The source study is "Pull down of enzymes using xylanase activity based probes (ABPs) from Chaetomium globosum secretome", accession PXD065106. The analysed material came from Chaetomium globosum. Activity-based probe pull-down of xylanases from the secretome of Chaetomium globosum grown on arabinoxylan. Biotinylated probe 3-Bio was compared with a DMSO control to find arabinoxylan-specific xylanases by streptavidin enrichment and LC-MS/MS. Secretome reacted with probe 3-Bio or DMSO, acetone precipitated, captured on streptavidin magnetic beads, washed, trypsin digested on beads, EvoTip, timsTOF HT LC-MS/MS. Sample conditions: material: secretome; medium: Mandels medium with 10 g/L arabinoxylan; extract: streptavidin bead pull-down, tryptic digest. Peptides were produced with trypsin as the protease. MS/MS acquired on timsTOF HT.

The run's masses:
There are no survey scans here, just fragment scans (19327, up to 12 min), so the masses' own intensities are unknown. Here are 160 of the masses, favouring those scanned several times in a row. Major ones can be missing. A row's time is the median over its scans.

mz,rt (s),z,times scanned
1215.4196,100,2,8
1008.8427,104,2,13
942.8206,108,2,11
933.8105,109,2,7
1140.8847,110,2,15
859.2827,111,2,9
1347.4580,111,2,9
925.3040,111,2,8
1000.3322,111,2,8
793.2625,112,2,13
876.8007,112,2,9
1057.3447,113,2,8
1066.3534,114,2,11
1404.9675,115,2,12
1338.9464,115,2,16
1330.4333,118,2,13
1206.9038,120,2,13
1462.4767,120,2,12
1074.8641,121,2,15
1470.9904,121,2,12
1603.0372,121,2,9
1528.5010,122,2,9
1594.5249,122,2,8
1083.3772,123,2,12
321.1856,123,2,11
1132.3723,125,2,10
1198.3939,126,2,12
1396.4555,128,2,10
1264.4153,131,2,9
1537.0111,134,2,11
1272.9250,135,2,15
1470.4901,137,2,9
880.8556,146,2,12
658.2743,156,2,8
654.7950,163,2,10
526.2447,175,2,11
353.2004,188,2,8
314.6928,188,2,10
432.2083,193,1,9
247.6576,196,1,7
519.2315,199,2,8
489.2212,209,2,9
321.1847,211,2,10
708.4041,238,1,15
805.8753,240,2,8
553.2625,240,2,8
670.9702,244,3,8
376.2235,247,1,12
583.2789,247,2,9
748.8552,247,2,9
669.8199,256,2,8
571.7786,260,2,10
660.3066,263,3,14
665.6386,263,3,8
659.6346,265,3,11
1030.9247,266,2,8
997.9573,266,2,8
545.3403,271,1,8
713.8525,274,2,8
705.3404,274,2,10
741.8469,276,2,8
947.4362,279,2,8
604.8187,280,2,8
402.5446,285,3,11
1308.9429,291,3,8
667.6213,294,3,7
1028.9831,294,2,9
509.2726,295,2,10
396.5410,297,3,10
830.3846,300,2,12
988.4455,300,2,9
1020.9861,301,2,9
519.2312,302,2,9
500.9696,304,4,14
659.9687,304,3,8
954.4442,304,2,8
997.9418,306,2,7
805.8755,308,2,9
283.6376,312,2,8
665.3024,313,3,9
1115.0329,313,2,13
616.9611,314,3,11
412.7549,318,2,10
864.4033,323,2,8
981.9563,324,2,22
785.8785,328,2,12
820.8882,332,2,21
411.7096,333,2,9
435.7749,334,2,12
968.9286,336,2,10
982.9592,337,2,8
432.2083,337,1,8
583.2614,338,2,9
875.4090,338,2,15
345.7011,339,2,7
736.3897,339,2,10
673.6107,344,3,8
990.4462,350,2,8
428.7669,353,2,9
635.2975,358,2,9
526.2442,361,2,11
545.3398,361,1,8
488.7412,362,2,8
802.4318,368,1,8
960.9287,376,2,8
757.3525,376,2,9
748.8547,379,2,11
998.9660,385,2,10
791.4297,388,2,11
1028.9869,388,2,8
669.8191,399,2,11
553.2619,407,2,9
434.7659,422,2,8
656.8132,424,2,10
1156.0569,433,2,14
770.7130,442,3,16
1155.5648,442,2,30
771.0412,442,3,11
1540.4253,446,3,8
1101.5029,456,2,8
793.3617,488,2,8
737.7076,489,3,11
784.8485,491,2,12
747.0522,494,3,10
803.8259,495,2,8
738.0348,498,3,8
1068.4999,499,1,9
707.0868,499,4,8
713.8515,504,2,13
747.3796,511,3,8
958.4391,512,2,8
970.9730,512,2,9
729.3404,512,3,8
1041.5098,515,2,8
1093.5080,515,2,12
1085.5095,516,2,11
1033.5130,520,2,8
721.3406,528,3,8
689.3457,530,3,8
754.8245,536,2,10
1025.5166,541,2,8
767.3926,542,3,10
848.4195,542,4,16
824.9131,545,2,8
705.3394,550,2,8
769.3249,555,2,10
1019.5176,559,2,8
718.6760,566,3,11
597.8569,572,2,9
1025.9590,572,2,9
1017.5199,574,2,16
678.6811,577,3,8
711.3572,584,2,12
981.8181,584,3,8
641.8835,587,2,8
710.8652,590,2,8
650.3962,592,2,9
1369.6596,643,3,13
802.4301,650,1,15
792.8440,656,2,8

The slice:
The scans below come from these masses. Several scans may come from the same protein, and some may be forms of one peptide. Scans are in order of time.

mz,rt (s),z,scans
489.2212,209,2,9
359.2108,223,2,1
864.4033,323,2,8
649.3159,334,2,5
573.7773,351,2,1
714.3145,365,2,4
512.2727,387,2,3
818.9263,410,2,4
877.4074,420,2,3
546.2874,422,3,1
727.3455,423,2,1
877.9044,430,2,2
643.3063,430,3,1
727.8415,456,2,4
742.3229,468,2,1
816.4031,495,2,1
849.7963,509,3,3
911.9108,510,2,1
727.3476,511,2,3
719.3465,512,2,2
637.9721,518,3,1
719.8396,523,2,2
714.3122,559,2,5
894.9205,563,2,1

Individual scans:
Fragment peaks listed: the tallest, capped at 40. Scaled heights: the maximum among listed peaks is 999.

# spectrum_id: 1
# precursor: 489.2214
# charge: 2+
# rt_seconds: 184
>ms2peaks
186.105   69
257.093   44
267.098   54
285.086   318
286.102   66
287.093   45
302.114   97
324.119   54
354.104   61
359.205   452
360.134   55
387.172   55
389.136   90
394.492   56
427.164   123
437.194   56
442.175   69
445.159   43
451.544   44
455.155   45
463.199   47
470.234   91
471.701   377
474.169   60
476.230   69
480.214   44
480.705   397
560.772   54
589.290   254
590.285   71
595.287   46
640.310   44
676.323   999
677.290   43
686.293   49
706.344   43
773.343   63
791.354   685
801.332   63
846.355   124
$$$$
Proposed peptide: WDSTEPSR, 95%
Peak identities: b2 (302.11), y3 (359.21), y7-H2O(2+) (387.17), y4-H2O (470.23), precursor-H2O(2+) (480.21), precursor-NH3(2+) (480.71), y5 (589.29), y6 (676.32), y7-H2O (773.34), y7 (791.35)

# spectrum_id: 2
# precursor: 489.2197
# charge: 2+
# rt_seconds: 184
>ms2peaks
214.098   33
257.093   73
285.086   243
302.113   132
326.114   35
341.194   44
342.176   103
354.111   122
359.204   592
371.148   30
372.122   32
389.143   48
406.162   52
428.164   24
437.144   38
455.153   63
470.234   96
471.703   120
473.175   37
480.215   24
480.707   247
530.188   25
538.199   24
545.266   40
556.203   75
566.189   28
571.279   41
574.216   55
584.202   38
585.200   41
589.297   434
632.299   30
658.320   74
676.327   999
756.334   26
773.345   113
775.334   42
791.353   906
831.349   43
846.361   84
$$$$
The same precursor as scan 1 and at about the same time. The peaks in common include scan 1's b2, y3, y5, y6 and y7.
Proposed peptide: WDSTEPSR, 95%
Peak identities: b2 (302.11), y3-H2O (341.19), y3-NH3 (342.18), y3 (359.20), b3 (389.14), y4-H2O (470.23), precursor-H2O(2+) (480.22), precursor-NH3(2+) (480.71), y5-H2O (571.28), y5 (589.30), y6-H2O (658.32), y6 (676.33), y7-H2O (773.35), y7 (791.35)

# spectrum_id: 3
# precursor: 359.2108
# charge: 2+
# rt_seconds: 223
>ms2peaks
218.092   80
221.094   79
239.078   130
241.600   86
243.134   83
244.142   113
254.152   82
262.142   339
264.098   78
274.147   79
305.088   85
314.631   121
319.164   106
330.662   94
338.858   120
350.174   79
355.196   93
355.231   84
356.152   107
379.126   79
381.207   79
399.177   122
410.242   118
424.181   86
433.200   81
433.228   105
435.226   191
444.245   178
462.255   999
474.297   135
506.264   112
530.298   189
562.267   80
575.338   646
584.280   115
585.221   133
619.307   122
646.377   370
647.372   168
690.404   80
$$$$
Proposed peptide: AAILSDK, 95%
Peak identities: y2 (262.14), y4-H2O (444.25), y4 (462.26), y5 (575.34), y6 (646.38)

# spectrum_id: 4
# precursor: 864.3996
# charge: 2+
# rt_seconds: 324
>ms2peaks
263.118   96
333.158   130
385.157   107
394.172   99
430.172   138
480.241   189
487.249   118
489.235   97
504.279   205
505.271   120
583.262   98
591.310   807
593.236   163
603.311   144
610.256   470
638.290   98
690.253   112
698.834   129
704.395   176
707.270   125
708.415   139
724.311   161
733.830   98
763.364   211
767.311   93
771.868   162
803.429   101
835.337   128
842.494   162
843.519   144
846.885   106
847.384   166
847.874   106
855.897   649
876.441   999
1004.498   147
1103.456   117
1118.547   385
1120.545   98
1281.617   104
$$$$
Proposed peptide: GQFNYNQGDISANTAK, 99%
Peak identities: b3 (333.16), b4-NH3 (430.17), y5-NH3 (487.25), y5 (504.28), y6 (591.31), b5-NH3 (593.24), b5 (610.26), y7 (704.40), b6-NH3 (707.27), b6 (724.31), y14-NH3(2+) (763.36), y14(2+) (771.87), b7-NH3 (835.34), precursor-NH3(2+) (855.90), y9 (876.44), y10 (1004.50), y11 (1118.55), y12 (1281.62)

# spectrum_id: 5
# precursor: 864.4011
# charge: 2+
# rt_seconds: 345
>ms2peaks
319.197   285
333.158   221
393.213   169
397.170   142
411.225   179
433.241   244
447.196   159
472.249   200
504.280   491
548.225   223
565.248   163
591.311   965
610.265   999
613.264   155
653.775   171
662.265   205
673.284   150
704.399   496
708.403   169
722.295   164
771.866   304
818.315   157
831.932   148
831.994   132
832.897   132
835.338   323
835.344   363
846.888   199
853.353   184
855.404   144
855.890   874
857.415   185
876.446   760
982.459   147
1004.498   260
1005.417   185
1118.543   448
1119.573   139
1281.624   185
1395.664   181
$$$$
The same precursor as scan 4 and at about the same time. The peaks in common include scan 4's y5, y6, y7, y9, y10, y11, y12 and y14(2+).
Proposed peptide: GQFNYNQGDISANTAK, 99%
Peak identities: y3 (319.20), b3 (333.16), y4 (433.24), b4 (447.20), y5 (504.28), y6 (591.31), b5 (610.27), y7 (704.40), y14(2+) (771.87), b7-NH3 (835.34), precursor-H2O(2+) (855.40), precursor-NH3(2+) (855.89), y9 (876.45), y10 (1004.50), y11 (1118.54), y12 (1281.62), y13 (1395.66)

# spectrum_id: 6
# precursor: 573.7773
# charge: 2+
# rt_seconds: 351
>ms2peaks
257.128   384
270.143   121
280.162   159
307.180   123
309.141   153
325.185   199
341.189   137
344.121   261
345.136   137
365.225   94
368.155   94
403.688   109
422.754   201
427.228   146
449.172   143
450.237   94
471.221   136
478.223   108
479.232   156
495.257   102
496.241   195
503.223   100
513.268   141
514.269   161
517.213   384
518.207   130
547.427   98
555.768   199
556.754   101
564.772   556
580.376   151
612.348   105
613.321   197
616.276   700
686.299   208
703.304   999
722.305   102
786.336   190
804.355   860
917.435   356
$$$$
Proposed peptide: QTLTSVMETH, 99%
Peak identities: y2 (257.13), b3-H2O (325.19), y3-H2O (368.16), b5-H2O (513.27), y4 (517.21), precursor-H2O(2+) (564.77), b6-NH3 (613.32), y5 (616.28), y6 (703.30), y7-H2O (786.34), y7 (804.36), y8 (917.44)

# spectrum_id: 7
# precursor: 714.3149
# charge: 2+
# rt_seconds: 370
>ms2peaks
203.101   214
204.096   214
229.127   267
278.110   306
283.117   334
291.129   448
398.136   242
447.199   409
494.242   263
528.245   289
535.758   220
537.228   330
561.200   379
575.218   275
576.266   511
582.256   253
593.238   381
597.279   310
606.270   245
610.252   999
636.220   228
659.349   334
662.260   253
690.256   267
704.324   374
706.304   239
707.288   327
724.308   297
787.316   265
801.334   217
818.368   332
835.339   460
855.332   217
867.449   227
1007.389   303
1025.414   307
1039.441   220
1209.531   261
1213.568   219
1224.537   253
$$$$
Compared with scan 4, the neutral mass is about 300.17 Da lighter. The peaks in common include that scan's b6. Moved by the same mass: scan 4's y9 to 576.27 (y6 here), y10 to 704.32 (y7 here), y11 to 818.37 (y8 here).
Proposed peptide: GQFNYNQGDISAN, 99%
Peak identities: y2 (204.10), y3 (291.13), b4 (447.20), y6 (576.27), b5-NH3 (593.24), y7 (704.32), b6-H2O (706.30), b6-NH3 (707.29), b6 (724.31), y8-NH3 (801.33), y8 (818.37), b7-NH3 (835.34), b9-NH3 (1007.39), b11 (1224.54)

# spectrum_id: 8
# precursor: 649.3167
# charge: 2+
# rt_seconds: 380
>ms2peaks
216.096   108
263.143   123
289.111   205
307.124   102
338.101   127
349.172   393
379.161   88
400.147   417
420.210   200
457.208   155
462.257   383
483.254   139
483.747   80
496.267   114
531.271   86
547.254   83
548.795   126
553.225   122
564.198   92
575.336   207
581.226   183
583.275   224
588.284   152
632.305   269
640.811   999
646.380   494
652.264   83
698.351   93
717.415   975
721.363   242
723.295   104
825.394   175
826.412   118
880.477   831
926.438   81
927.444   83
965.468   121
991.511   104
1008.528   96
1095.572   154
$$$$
Against scan 3, the neutral mass is about 580.21 Da heavier. Shared peaks include that scan's y4, y5 and y6.
Proposed peptide: SDSQYAAILSDK, 99%
Peak identities: int. SQ (216.10), y3 (349.17), int. SQY (379.16), b4-H2O (400.15), y4 (462.26), y9-NH3(2+) (496.27), a5 (553.23), b5-NH3 (564.20), y5 (575.34), b5 (581.23), precursor-NH3(2+) (640.81), y6 (646.38), b6 (652.26), y7 (717.42), b7 (723.30), y8 (880.48), y9-NH3 (991.51), y9 (1008.53), y10 (1095.57)

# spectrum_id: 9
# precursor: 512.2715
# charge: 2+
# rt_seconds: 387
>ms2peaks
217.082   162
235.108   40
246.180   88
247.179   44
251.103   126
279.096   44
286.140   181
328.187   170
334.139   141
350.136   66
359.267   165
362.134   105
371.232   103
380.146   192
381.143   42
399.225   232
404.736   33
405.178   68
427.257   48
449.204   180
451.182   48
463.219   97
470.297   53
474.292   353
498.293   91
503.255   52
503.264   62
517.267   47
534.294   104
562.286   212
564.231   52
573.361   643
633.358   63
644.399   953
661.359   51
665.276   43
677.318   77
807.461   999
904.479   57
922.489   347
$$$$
Proposed peptide: TDYAVDLVK, 99%
Peak identities: b2 (217.08), int. YA (235.11), y2 (246.18), int. DY-CO (251.10), int. DY (279.10), int. AVD (286.14), int. VDL (328.19), int. DYA (350.14), y3 (359.27), b3-H2O (362.13), b3 (380.15), int. AVDL (399.23), int. VDLV (427.26), int. DYAV (449.20), b4 (451.18), y4 (474.29), precursor-H2O(2+) (503.26), y5 (573.36), y6 (644.40), b6 (665.28), y7 (807.46), y8-H2O (904.48), y8 (922.49)

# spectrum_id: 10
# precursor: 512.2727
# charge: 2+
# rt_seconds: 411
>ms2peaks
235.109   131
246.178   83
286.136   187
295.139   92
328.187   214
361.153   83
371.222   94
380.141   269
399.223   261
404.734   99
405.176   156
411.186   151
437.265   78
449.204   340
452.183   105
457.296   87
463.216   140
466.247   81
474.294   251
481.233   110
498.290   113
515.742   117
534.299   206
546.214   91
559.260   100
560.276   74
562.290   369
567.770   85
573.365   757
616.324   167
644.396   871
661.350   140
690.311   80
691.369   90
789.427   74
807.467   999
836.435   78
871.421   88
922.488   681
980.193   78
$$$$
The same precursor as scan 9 and at about the same time. Recurring here: scan 9's b3, y2, y4, y5, y6, y7 and y8.
Proposed peptide: TDYAVDLVK, 99%
Peak identities: int. YA (235.11), y2 (246.18), int. VDL (328.19), b3 (380.14), int. AVDL (399.22), int. DYAV (449.20), y4 (474.29), y5 (573.37), y6 (644.40), y7 (807.47), y8 (922.49)

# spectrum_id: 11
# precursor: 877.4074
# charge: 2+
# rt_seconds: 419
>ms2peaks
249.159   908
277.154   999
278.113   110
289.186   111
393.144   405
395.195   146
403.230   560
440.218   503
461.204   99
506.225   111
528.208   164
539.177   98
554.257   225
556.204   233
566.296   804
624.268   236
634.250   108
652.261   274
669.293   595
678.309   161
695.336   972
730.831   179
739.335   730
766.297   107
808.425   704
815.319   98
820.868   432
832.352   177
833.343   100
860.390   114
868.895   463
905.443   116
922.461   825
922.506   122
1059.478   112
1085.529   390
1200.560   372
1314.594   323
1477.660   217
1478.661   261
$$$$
Proposed peptide: LYYNDYNLEYNAAK, 99%
Peak identities: a2 (249.16), b2 (277.15), int. YN (278.11), y3 (289.19), y4 (403.23), b3 (440.22), int. DYNL (506.23), b4 (554.26), int. YYND (556.20), y5 (566.30), b5-NH3 (652.26), b5 (669.29), y6-NH3 (678.31), y6 (695.34), y12-NH3(2+) (730.83), y12(2+) (739.34), y7 (808.43), b6-NH3 (815.32), y13(2+) (820.87), b6 (832.35), precursor-NH3(2+) (868.90), y8-NH3 (905.44), y8 (922.46), b8 (1059.48), y9 (1085.53), y10 (1200.56), y11 (1314.59), y12 (1477.66), y12 iso1 (1478.66)

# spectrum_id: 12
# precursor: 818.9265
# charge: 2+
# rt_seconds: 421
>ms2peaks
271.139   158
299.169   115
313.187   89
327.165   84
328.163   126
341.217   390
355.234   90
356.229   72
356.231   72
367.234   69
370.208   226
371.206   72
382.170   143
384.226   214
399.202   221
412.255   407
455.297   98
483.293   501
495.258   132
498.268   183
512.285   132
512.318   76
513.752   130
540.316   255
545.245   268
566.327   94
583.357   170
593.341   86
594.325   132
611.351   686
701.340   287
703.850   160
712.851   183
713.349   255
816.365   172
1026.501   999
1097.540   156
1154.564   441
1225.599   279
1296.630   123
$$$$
Proposed peptide: IVQAAGAPIDGVGFQGH, 99%
Peak identities: int. QAA (271.14), int. VQA (299.17), int. QAAG (328.16), b3 (341.22), int. VQAA (370.21), b4 (412.26), a5 (455.30), b5 (483.29), a6 (512.32), y10(2+) (513.75), b6 (540.32), y5 (545.25), a7 (583.36), b7-H2O (593.34), b7-NH3 (594.33), b7 (611.35), y7 (701.34), y15-H2O(2+) (703.85), y15(2+) (712.85), y15(2+) iso1 (713.35), y8 (816.37), y10 (1026.50), y11 (1097.54), y12 (1154.56), y13 (1225.60), y14 (1296.63)

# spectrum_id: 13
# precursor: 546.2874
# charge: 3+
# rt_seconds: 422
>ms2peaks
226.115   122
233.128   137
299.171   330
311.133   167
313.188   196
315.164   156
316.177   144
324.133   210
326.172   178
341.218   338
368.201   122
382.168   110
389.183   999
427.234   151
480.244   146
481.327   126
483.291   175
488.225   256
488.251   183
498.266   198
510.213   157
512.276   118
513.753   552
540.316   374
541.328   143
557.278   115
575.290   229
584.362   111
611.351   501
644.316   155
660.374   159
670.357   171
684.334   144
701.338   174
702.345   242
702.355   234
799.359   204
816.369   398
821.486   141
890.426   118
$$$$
Same neutral mass as scan 12, in a different charge state and at about the same time. Shared peaks include scan 12's b3, b5, b6, b7, y7, y8 and y10(2+).
Proposed peptide: IVQAAGAPIDGVGFQGH, 99%
Peak identities: int. VQA (299.17), y3-NH3 (324.13), int. PID (326.17), b3 (341.22), b5 (483.29), y4 (488.23), y10(2+) (513.75), b6 (540.32), b7 (611.35), y6 (644.32), y7 (701.34), y8 (816.37), b9 (821.49)

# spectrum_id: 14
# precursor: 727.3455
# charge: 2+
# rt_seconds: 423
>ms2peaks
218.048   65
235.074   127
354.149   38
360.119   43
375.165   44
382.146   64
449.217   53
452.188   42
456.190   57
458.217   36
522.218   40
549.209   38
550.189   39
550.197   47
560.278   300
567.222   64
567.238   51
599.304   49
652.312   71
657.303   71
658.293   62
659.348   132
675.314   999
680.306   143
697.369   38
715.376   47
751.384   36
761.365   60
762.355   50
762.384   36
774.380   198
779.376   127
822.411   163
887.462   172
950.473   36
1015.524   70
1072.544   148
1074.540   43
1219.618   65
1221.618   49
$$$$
Proposed peptide: SM(+15.99)FGQLVPENGMK, 99%
Peak identities: b2 (235.07), a3 (354.15), b4-CH4SO (375.17), b3 (382.15), y4 (449.22), b5-H2O (549.21), b5-NH3 (550.20), b5 (567.22), a6 (652.31), y6-H2O (657.30), y6 (675.31), b6 (680.31), b7-CH4SO (715.38), a7 (751.38), b7-H2O (761.37), b7-NH3 (762.36), y7 (774.38), b7 (779.38), y8 (887.46), y9 (1015.52), y10 (1072.54), y11 (1219.62)

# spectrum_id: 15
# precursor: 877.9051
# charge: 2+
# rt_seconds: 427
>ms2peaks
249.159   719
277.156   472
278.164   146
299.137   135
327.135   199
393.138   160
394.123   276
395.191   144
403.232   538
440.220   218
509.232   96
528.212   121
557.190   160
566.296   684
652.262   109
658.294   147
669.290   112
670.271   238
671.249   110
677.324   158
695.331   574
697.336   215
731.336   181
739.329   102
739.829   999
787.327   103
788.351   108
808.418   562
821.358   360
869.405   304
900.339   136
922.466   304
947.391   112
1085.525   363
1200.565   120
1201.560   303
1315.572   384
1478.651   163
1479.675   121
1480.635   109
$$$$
Against scan 11, the neutral mass is about 1.00 Da heavier. Recurring here: scan 11's b3, y4, y5, y6, y7, y8, y9 and y10. Shifted by that mass, divided by the ion's charge: scan 11's y11 to 1315.57, y12 to 1478.65, y12(2+) to 739.83, y13(2+) to 821.36.
Proposed peptide: LYYN(+0.98)DYNLEYNAAK, 95%
Peak identities: a2 (249.16), b2 (277.16), int. YY (327.14), int. YN(+0.98)D (394.12), y4 (403.23), b3 (440.22), int. YYN(+0.98)D (557.19), y5 (566.30), b5-H2O (652.26), y11(2+) (658.29), b5 (670.27), y6-H2O (677.32), y6 (695.33), y12(2+) (739.83), y7 (808.42), y13(2+) (821.36), y8 (922.47), b7 (947.39), y9 (1085.53), y10 (1200.57), y11 (1315.57), y12 (1478.65)

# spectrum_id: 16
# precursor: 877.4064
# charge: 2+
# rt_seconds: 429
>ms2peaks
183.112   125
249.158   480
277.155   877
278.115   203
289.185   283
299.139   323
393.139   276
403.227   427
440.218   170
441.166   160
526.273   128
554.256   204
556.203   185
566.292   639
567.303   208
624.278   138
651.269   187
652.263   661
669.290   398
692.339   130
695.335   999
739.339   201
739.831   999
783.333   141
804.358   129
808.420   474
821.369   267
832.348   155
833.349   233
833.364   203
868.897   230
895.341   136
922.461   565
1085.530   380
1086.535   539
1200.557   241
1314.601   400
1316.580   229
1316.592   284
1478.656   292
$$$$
The same precursor as scan 11 and at about the same time. Shared peaks include scan 11's y5, y6, y7, y8, y9, y10, y11 and y12(2+).
Proposed peptide: LYYNDYNLEYNAAK, 99%
Peak identities: a2 (249.16), b2 (277.16), int. YN (278.12), y3 (289.19), int. YND (393.14), y4 (403.23), b3 (440.22), b4 (554.26), int. YYND (556.20), y5 (566.29), b5-H2O (651.27), b5-NH3 (652.26), b5 (669.29), y6 (695.34), y12(2+) (739.34), a6 (804.36), y7 (808.42), b6 (832.35), precursor-NH3(2+) (868.90), y8 (922.46), y9 (1085.53), y10 (1200.56), y11 (1314.60)

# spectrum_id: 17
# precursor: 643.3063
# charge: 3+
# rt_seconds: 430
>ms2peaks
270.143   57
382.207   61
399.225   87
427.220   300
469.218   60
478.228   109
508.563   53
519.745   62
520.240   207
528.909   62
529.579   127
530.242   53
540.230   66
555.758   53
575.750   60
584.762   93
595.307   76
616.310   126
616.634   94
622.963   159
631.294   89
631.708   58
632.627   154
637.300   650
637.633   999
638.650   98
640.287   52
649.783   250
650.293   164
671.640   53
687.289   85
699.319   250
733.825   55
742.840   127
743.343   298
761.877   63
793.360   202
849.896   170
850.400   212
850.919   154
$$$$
Proposed peptide: QTLTSVMETHINNVM(+15.99)GH, 95%
Peak identities: b4-NH3 (427.22), y8(2+) (469.22), y9(2+) (519.75), b10-H2O(2+) (555.76), y10-NH3(2+) (575.75), precursor-H2O(3+) (637.30), precursor-NH3(3+) (637.63), y11(2+) (649.78), y6 (687.29), y12(2+) (699.32), y13-H2O(2+) (733.83), y13(2+) (742.84), y14(2+) (793.36), y15(2+) (849.90), y15(2+) iso1 (850.40)

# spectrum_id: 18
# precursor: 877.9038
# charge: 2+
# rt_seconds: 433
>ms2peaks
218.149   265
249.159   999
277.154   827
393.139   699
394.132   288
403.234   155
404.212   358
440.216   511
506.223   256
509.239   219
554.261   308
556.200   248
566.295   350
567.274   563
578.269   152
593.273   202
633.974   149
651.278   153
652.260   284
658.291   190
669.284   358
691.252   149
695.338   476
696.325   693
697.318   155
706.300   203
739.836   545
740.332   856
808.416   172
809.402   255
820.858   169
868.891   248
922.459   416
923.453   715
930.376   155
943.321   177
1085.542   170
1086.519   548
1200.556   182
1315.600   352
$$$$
Proposed peptide: LYYNDYNLEYNAAK picked at isotope +1, 30% / LYYNDYNLEYN(+0.98)AAK, 25% / LYYNDYN(+0.98)LEYNAAK, 25% / something else, 20%
Peak identities (top candidate): y2 (218.15), a2 (249.16), b2 (277.15), int. YND (393.14), y4 (403.23), b3 (440.22), int. DYNL (506.22), b4 (554.26), int. YYND (556.20), y5 (566.30), b5-H2O (651.28), b5-NH3 (652.26), b5 (669.28), y6 (695.34), y7 (808.42), y13(2+) (820.86), precursor-NH3(2+) (868.89), y8 (922.46), y9 (1085.54), y10 (1200.56)

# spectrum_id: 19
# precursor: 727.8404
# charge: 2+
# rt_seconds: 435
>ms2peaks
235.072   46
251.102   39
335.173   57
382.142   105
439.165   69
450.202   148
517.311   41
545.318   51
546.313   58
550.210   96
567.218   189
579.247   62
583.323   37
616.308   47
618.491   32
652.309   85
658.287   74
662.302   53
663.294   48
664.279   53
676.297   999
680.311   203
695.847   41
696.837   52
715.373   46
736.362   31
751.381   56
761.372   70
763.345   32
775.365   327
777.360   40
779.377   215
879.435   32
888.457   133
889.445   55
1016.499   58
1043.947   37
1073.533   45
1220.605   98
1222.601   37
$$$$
Compared with scan 14, this peptide measures about 0.99 Da heavier. The peaks in common include that scan's b2, b3, b5, b6 and b7. Shifted by that mass: that scan's y4 to 450.20, y6 to 676.30, y7 to 775.37, y8 to 888.46, y9 to 1016.50.
Proposed peptide: SM(+15.99)FGQLVPEN(+0.98)GMK, 98%
Peak identities: b2 (235.07), y3 (335.17), b3 (382.14), b4 (439.17), y4 (450.20), b5 (567.22), y5 (579.25), b6-CH4SO (616.31), a6 (652.31), y6-H2O (658.29), b6-H2O (662.30), b6-NH3 (663.29), y6 (676.30), b6 (680.31), b7-CH4SO (715.37), a7 (751.38), b7-H2O (761.37), y7 (775.37), b7 (779.38), y8 (888.46), y9 (1016.50), y10 (1073.53), y11 (1220.61)

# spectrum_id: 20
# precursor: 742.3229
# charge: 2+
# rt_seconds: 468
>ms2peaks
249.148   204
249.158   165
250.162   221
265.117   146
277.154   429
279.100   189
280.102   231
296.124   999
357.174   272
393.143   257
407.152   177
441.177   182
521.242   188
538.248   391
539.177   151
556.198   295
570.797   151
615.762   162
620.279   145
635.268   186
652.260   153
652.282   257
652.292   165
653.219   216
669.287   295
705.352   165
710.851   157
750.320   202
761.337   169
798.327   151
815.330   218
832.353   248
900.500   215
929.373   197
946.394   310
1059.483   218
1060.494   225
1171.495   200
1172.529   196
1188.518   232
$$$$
Relative to scan 16, the neutral mass is about 270.17 Da lighter. Recurring here: that scan's b2, b5 and b6. Moved by the same mass: that scan's y5 to 296.12 (y2 here), y7 to 538.25 (y4 here), y8 to 652.29 (y5 here).
Proposed peptide: LYYNDYNLEYN, 99%
Peak identities: a2 (249.16), b2 (277.15), y2-NH3 (279.10), y2 (296.12), int. NLE (357.17), y3-H2O (407.15), int. YYN (441.18), y4 (538.25), y5-NH3 (635.27), b5-NH3 (652.26), y5 (652.29), b5 (669.29), y6-NH3 (798.33), b6-NH3 (815.33), b6 (832.35), b7-NH3 (929.37), b7 (946.39), b8 (1059.48), b8 iso1 (1060.49), b9-NH3 (1171.50), b9 (1188.52)

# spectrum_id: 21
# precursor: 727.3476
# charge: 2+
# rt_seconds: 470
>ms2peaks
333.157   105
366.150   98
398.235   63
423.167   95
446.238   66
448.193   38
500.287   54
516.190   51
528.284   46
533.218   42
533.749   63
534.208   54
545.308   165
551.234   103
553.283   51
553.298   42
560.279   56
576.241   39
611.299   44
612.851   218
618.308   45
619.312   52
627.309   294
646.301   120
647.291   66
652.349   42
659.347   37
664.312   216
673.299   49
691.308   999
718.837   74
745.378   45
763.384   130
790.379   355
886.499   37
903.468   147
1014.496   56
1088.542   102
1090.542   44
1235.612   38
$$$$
Proposed peptide: SMFGQLVPENGM(+15.99)K, 99%
Peak identities: y3-H2O (333.16), b3 (366.15), b4 (423.17), int. FGQL (446.24), y4-NH3 (448.19), b5-H2O (533.22), b5-NH3 (534.21), b5 (551.23), y5-H2O (576.24), y11(2+) (618.31), y6-CH4SO (627.31), b6-H2O (646.30), b6-NH3 (647.29), b6 (664.31), y6-H2O (673.30), y6 (691.31), precursor-NH3(2+) (718.84), b7-H2O (745.38), b7 (763.38), y7 (790.38), y8 (903.47), y9-NH3 (1014.50), y10 (1088.54), y11 (1235.61)

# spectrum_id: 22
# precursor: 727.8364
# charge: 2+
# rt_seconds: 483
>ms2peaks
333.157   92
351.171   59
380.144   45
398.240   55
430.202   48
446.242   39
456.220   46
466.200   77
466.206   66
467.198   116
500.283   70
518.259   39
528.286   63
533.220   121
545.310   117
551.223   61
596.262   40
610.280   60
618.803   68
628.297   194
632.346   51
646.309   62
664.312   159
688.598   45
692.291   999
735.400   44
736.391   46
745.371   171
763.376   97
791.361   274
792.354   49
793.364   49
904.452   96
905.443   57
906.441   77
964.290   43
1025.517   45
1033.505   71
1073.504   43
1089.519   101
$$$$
Against scan 21, this peptide measures about 0.98 Da heavier. The peaks in common include that scan's b5, b6 and b7. Moved by the same mass, divided by the ion's charge: that scan's y6 to 692.29, y7 to 791.36, y8 to 904.45, y10 to 1089.52, y11(2+) to 618.80.
Proposed peptide: SMFGQLVPEN(+0.98)GM(+15.99)K, 98%
Peak identities: y3-H2O (333.16), y3 (351.17), int. GQLV (398.24), int. FGQL (446.24), y4 (466.20), b5-H2O (533.22), b5 (551.22), y11-NH3(2+) (610.28), y11(2+) (618.80), y6-CH4SO (628.30), b6-H2O (646.31), b6 (664.31), y6 (692.29), b7-H2O (745.37), b7 (763.38), y7 (791.36), y8 (904.45), y10 (1089.52)

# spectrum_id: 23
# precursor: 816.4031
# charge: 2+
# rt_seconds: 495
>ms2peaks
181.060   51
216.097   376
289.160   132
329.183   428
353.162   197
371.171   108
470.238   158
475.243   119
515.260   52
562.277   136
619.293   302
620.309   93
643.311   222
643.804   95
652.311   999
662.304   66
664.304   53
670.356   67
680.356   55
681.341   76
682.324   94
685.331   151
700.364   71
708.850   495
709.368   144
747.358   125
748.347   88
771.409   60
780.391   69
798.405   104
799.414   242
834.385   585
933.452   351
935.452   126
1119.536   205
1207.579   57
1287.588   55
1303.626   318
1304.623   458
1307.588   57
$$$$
Proposed peptide: SQLPSWVSQGSWNR, 99%
Peak identities: b2 (216.10), y2 (289.16), b3 (329.18), int. PSW-H2O (353.16), int. PSW (371.17), int. PSWV (470.24), y3 (475.24), y4 (562.28), y5 (619.29), y11-H2O(2+) (643.31), y11-NH3(2+) (643.80), y11(2+) (652.31), b6-H2O (681.34), b6-NH3 (682.32), int. PSWVSQ (685.33), y12(2+) (708.85), y6 (747.36), b7-H2O (780.39), b7 (798.41), y7 (834.39), y8 (933.45), y9 (1119.54), y11 (1303.63), y11 iso1 (1304.62)

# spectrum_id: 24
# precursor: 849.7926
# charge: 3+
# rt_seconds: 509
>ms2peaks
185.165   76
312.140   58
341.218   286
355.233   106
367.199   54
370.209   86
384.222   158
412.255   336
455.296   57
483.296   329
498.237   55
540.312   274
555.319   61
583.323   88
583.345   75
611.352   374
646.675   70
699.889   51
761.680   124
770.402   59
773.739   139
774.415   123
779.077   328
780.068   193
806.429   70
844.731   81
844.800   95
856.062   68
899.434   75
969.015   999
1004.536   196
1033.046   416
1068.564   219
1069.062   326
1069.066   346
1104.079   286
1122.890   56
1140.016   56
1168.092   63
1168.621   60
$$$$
Compared with scan 13, the neutral mass is about 910.52 Da heavier. Recurring here: scan 13's b3, b5, b6 and b7. Shifted by that mass, divided by the ion's charge: scan 13's y10(2+) to 969.02 (y19(2+) here).
Proposed peptide: IVQAAGAPIDGVGFQGHLIVGSTPSR, 90%
Peak identities: a2 (185.17), b3 (341.22), int. VQAA (370.21), b4 (412.26), a5 (455.30), b5 (483.30), b6 (540.31), b7 (611.35), y24(3+) (779.08), y16(2+) (806.43), y19(2+) (969.02), y20(2+) (1004.54), y21(2+) (1033.05), y22(2+) (1068.56), y22(2+) iso1 (1069.06), y22(2+) iso1 (1069.07), y23(2+) (1104.08)

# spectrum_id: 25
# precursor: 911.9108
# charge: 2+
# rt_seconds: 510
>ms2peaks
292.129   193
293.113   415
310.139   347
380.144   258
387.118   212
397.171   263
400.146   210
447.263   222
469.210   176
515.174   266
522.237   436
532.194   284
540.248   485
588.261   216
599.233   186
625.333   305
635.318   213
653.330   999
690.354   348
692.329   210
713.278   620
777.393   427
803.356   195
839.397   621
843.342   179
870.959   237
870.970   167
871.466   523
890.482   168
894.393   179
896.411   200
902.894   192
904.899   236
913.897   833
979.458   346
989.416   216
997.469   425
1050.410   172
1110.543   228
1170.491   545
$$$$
Proposed peptide: YFGTALGEGTINSDSQY, 99%
Peak identities: y2-H2O (292.13), y2-NH3 (293.11), y2 (310.14), y3-NH3 (380.14), y3 (397.17), b4 (469.21), b5-H2O (522.24), b5 (540.25), y5 (599.23), a6 (625.33), b6-H2O (635.32), b6 (653.33), y6 (713.28), b8 (839.40), b9 (896.41), precursor-H2O(2+) (902.89), b10-H2O (979.46), b10 (997.47), b11 (1110.54), y11 (1170.49)

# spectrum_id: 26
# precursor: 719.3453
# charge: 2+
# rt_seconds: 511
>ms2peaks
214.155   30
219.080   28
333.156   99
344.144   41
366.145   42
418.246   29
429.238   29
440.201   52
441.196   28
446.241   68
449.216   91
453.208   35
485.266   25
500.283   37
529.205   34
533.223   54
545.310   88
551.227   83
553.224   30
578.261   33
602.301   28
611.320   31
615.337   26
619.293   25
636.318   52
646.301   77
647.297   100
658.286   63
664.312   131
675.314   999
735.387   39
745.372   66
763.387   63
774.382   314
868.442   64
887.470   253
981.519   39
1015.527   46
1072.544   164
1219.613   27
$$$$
Relative to scan 14, this peptide measures about 16.00 Da lighter. Recurring here: that scan's y4, y6, y7, y8, y9, y10 and y11. Shifted by that mass: scan 14's b2 to 219.08, b3 to 366.15, b5 to 551.23, b6 to 664.31, b7 to 763.39.
Proposed peptide: SMFGQLVPENGMK, 99%
Peak identities: b2 (219.08), int. FGQ (333.16), b3 (366.15), int. FGQL (446.24), y4 (449.22), int. PENGM (529.21), b5-H2O (533.22), b5 (551.23), y5 (578.26), a6 (636.32), b6-H2O (646.30), y6-NH3 (658.29), b6 (664.31), y6 (675.31), a7 (735.39), b7-H2O (745.37), b7 (763.39), y7 (774.38), y8 (887.47), y9 (1015.53), y10 (1072.54), y11 (1219.61)

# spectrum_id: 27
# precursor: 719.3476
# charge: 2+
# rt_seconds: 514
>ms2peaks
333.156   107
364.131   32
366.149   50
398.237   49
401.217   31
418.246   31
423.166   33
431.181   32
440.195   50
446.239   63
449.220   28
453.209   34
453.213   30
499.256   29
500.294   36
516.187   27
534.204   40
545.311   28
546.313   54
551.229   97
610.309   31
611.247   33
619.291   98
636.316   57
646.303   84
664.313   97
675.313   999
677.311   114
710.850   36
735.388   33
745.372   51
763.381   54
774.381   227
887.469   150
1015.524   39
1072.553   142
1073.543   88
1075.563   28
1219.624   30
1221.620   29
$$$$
The same precursor as scan 26 and at about the same time. The peaks in common include scan 26's b7, y4, y6, y7, y8, y9, y10 and y11.
Proposed peptide: SMFGQLVPENGMK, 99%
Peak identities: int. FGQ (333.16), b3 (366.15), int. GQLV (398.24), b4 (423.17), int. FGQL (446.24), y4 (449.22), y9-H2O(2+) (499.26), b5-NH3 (534.20), b5 (551.23), y11(2+) (610.31), a6 (636.32), b6-H2O (646.30), b6 (664.31), y6 (675.31), a7 (735.39), b7-H2O (745.37), b7 (763.38), y7 (774.38), y8 (887.47), y9 (1015.52), y10 (1072.55), y11 (1219.62)

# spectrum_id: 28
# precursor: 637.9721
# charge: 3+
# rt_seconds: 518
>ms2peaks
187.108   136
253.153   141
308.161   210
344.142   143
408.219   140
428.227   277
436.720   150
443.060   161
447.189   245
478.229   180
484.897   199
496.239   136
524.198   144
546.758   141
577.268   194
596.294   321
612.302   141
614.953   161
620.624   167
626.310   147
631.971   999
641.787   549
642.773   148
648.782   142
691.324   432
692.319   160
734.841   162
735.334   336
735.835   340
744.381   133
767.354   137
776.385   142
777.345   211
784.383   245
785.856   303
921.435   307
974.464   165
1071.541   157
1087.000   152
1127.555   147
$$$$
Against scan 17, the neutral mass is about 16.00 Da lighter. Shifted by that mass, divided by the ion's charge: that scan's y11(2+) to 641.79, y12(2+) to 691.32, y13(2+) to 734.84.
Proposed peptide: QTLTSVMETHINNVMGH, 85% / something else, 15%
Peak identities: y3 (344.14), b11-H2O(2+) (612.30), precursor-H2O(3+) (631.97), y11(2+) (641.79), y12(2+) (691.32), y13(2+) (734.84), y7-NH3 (767.35), b14-NH3(2+) (776.39), y7 (784.38), y8 (921.44), b9-NH3 (974.46)

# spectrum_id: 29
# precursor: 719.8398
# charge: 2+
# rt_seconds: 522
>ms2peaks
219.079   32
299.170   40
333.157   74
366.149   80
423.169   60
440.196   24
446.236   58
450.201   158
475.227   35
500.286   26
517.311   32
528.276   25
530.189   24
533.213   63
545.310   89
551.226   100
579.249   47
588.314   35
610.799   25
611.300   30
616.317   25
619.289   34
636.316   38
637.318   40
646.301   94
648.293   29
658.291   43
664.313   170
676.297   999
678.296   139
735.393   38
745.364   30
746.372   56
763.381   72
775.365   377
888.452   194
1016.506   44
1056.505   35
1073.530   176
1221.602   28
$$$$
Against scan 27, the neutral mass is about 0.98 Da heavier. Shared peaks include that scan's b3, b4, b5, b6 and b7. Shifted by that mass: that scan's y4 to 450.20, y6 to 676.30, y7 to 775.37, y8 to 888.45, y9 to 1016.51.
Proposed peptide: SMFGQLVPEN(+0.98)GMK, 90%
Peak identities: b2 (219.08), int. GQL (299.17), int. FGQ (333.16), b3 (366.15), b4 (423.17), int. FGQL (446.24), y4 (450.20), int. PEN(+0.98)GM (530.19), b5-H2O (533.21), b5 (551.23), y5 (579.25), y11(2+) (610.80), y11(2+) iso1 (611.30), a6 (636.32), b6-H2O (646.30), y6-H2O (658.29), b6 (664.31), y6 (676.30), b7-H2O (745.36), b7 (763.38), y7 (775.37), y8 (888.45), y9 (1016.51), y10-NH3 (1056.51), y10 (1073.53)

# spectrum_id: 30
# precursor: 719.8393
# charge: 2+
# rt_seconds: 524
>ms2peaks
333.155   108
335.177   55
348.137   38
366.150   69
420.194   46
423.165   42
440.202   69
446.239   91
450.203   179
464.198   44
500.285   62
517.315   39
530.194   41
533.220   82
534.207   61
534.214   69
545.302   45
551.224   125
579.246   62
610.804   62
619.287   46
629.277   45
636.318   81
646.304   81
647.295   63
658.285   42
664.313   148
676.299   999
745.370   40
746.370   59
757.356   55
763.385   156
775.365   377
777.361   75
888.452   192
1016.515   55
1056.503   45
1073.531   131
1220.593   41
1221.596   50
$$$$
Same precursor as scan 29 and at about the same time. Recurring here: scan 29's y4, y5, y6, y7, y8, y9, y10 and y11(2+).
Proposed peptide: SMFGQLVPEN(+0.98)GMK, 98%
Peak identities: int. FGQ (333.16), y3 (335.18), b3-H2O (348.14), b3 (366.15), b4 (423.17), int. FGQL (446.24), y4 (450.20), int. MFGQ (464.20), int. PEN(+0.98)GM (530.19), b5-H2O (533.22), b5-NH3 (534.21), b5 (551.22), y5 (579.25), y11(2+) (610.80), a6 (636.32), b6-H2O (646.30), b6-NH3 (647.30), y6-H2O (658.29), b6 (664.31), y6 (676.30), b7-H2O (745.37), y7-H2O (757.36), b7 (763.39), y7 (775.37), y8 (888.45), y9 (1016.52), y10-NH3 (1056.50), y10 (1073.53), y11 (1220.59), y11 iso1 (1221.60)

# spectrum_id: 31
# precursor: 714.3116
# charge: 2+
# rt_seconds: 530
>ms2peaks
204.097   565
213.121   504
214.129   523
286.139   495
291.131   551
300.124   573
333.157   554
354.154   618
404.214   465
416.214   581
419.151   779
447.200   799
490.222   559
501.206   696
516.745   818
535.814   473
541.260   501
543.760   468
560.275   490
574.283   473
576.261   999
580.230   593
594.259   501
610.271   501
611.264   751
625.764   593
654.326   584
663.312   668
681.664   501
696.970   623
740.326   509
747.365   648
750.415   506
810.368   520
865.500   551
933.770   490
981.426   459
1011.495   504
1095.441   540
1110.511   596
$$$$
Same precursor as scan 7, but 3 min later. Recurring here: that scan's b4, y2, y3 and y6.
Proposed peptide: GQFNYNQGDISAN, 99%
Peak identities: y2 (204.10), int. GDI (286.14), y3 (291.13), b3 (333.16), y4 (404.21), b4 (447.20), y6 (576.26), b5 (610.27), y9 (981.43)

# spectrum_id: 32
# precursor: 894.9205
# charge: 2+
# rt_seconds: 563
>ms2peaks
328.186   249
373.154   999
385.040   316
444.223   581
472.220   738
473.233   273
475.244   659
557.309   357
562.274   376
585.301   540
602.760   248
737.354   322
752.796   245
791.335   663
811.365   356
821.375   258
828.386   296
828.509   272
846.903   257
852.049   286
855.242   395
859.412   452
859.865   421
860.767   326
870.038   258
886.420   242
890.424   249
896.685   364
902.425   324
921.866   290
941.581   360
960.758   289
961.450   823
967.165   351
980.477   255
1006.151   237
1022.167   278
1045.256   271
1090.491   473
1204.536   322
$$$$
Proposed peptide: AWDVINEAVNDSGGWR, 99%
Peak identities: int. DVI (328.19), b3 (373.15), a4 (444.22), b4 (472.22), y4 (475.24), a5 (557.31), y5 (562.27), b5 (585.30), y11(2+) (602.76), y7 (791.34), b7-NH3 (811.37), b7 (828.39), y15(2+) (859.41), precursor-NH3(2+) (886.42), y8 (890.42), y9 (961.45), b9-H2O (980.48), y10 (1090.49), y11 (1204.54)

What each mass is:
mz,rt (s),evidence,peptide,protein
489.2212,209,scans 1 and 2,WDSTEPSR,Beta-xylanase (Q2HIC4)
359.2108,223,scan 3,AAILSDK,Beta-xylanase (Q2HIC4)
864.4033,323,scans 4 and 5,GQFNYNQGDISANTAK,Beta-xylanase (Q2HIC4)
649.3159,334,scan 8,SDSQYAAILSDK,Beta-xylanase (Q2HIC4)
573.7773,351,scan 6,QTLTSVMETH,Beta-xylanase (Q2HIC4)
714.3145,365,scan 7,GQFNYNQGDISAN,Beta-xylanase (Q2HIC4)
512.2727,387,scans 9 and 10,TDYAVDLVK,Beta-xylanase (Q2HIC4)
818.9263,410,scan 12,IVQAAGAPIDGVGFQGH,Beta-xylanase (Q2HIC4)
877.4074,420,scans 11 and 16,LYYNDYNLEYNAAK,Beta-xylanase (Q2HIC4)
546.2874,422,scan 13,IVQAAGAPIDGVGFQGH,Beta-xylanase (Q2HIC4)
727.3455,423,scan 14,SM(+15.99)FGQLVPENGMK,Beta-xylanase (Q2HIC4)
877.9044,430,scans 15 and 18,LYYN(+0.98)DYNLEYNAAK,Beta-xylanase (Q2HIC4)
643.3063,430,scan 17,QTLTSVMETHINNVM(+15.99)GH,Beta-xylanase (Q2HIC4)
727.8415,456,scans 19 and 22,SM(+15.99)FGQLVPEN(+0.98)GMK,Beta-xylanase (Q2HIC4)
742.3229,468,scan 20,LYYNDYNLEYN,Beta-xylanase (Q2HIC4)
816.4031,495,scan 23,SQLPSWVSQGSWNR,Beta-xylanase (Q2HIC4)
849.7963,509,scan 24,IVQAAGAPIDGVGFQGHLIVGSTPSR,Beta-xylanase (Q2HIC4)
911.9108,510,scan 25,YFGTALGEGTINSDSQY,Beta-xylanase (Q2HIC4)
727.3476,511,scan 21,SMFGQLVPENGM(+15.99)K,Beta-xylanase (Q2HIC4)
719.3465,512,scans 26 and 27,SMFGQLVPENGMK,Beta-xylanase (Q2HIC4)
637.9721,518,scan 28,QTLTSVMETHINNVMGH,Beta-xylanase (Q2HIC4)
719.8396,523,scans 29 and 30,SMFGQLVPEN(+0.98)GMK,Beta-xylanase (Q2HIC4)
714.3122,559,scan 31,GQFNYNQGDISAN,Beta-xylanase (Q2HIC4)
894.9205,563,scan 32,AWDVINEAVNDSGGWR,Beta-xylanase (Q2HIC4)

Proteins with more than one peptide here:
- Scans 1, 2, 3, 4, 5, 6, 7, 8, 9, 10, 11, 12, 13, 14, 15, 16, 17, 19, 20, 21, 22, 23, 24, 25, 26, 27, 28, 29, 30, 31 and 32: 16 peptides of Beta-xylanase (CHGG_00030, Q2HIC4). These scans cover residues 30-90, 105-135, 142-157 and 186-234 of its 412 residues. Scan 18 may belong here too.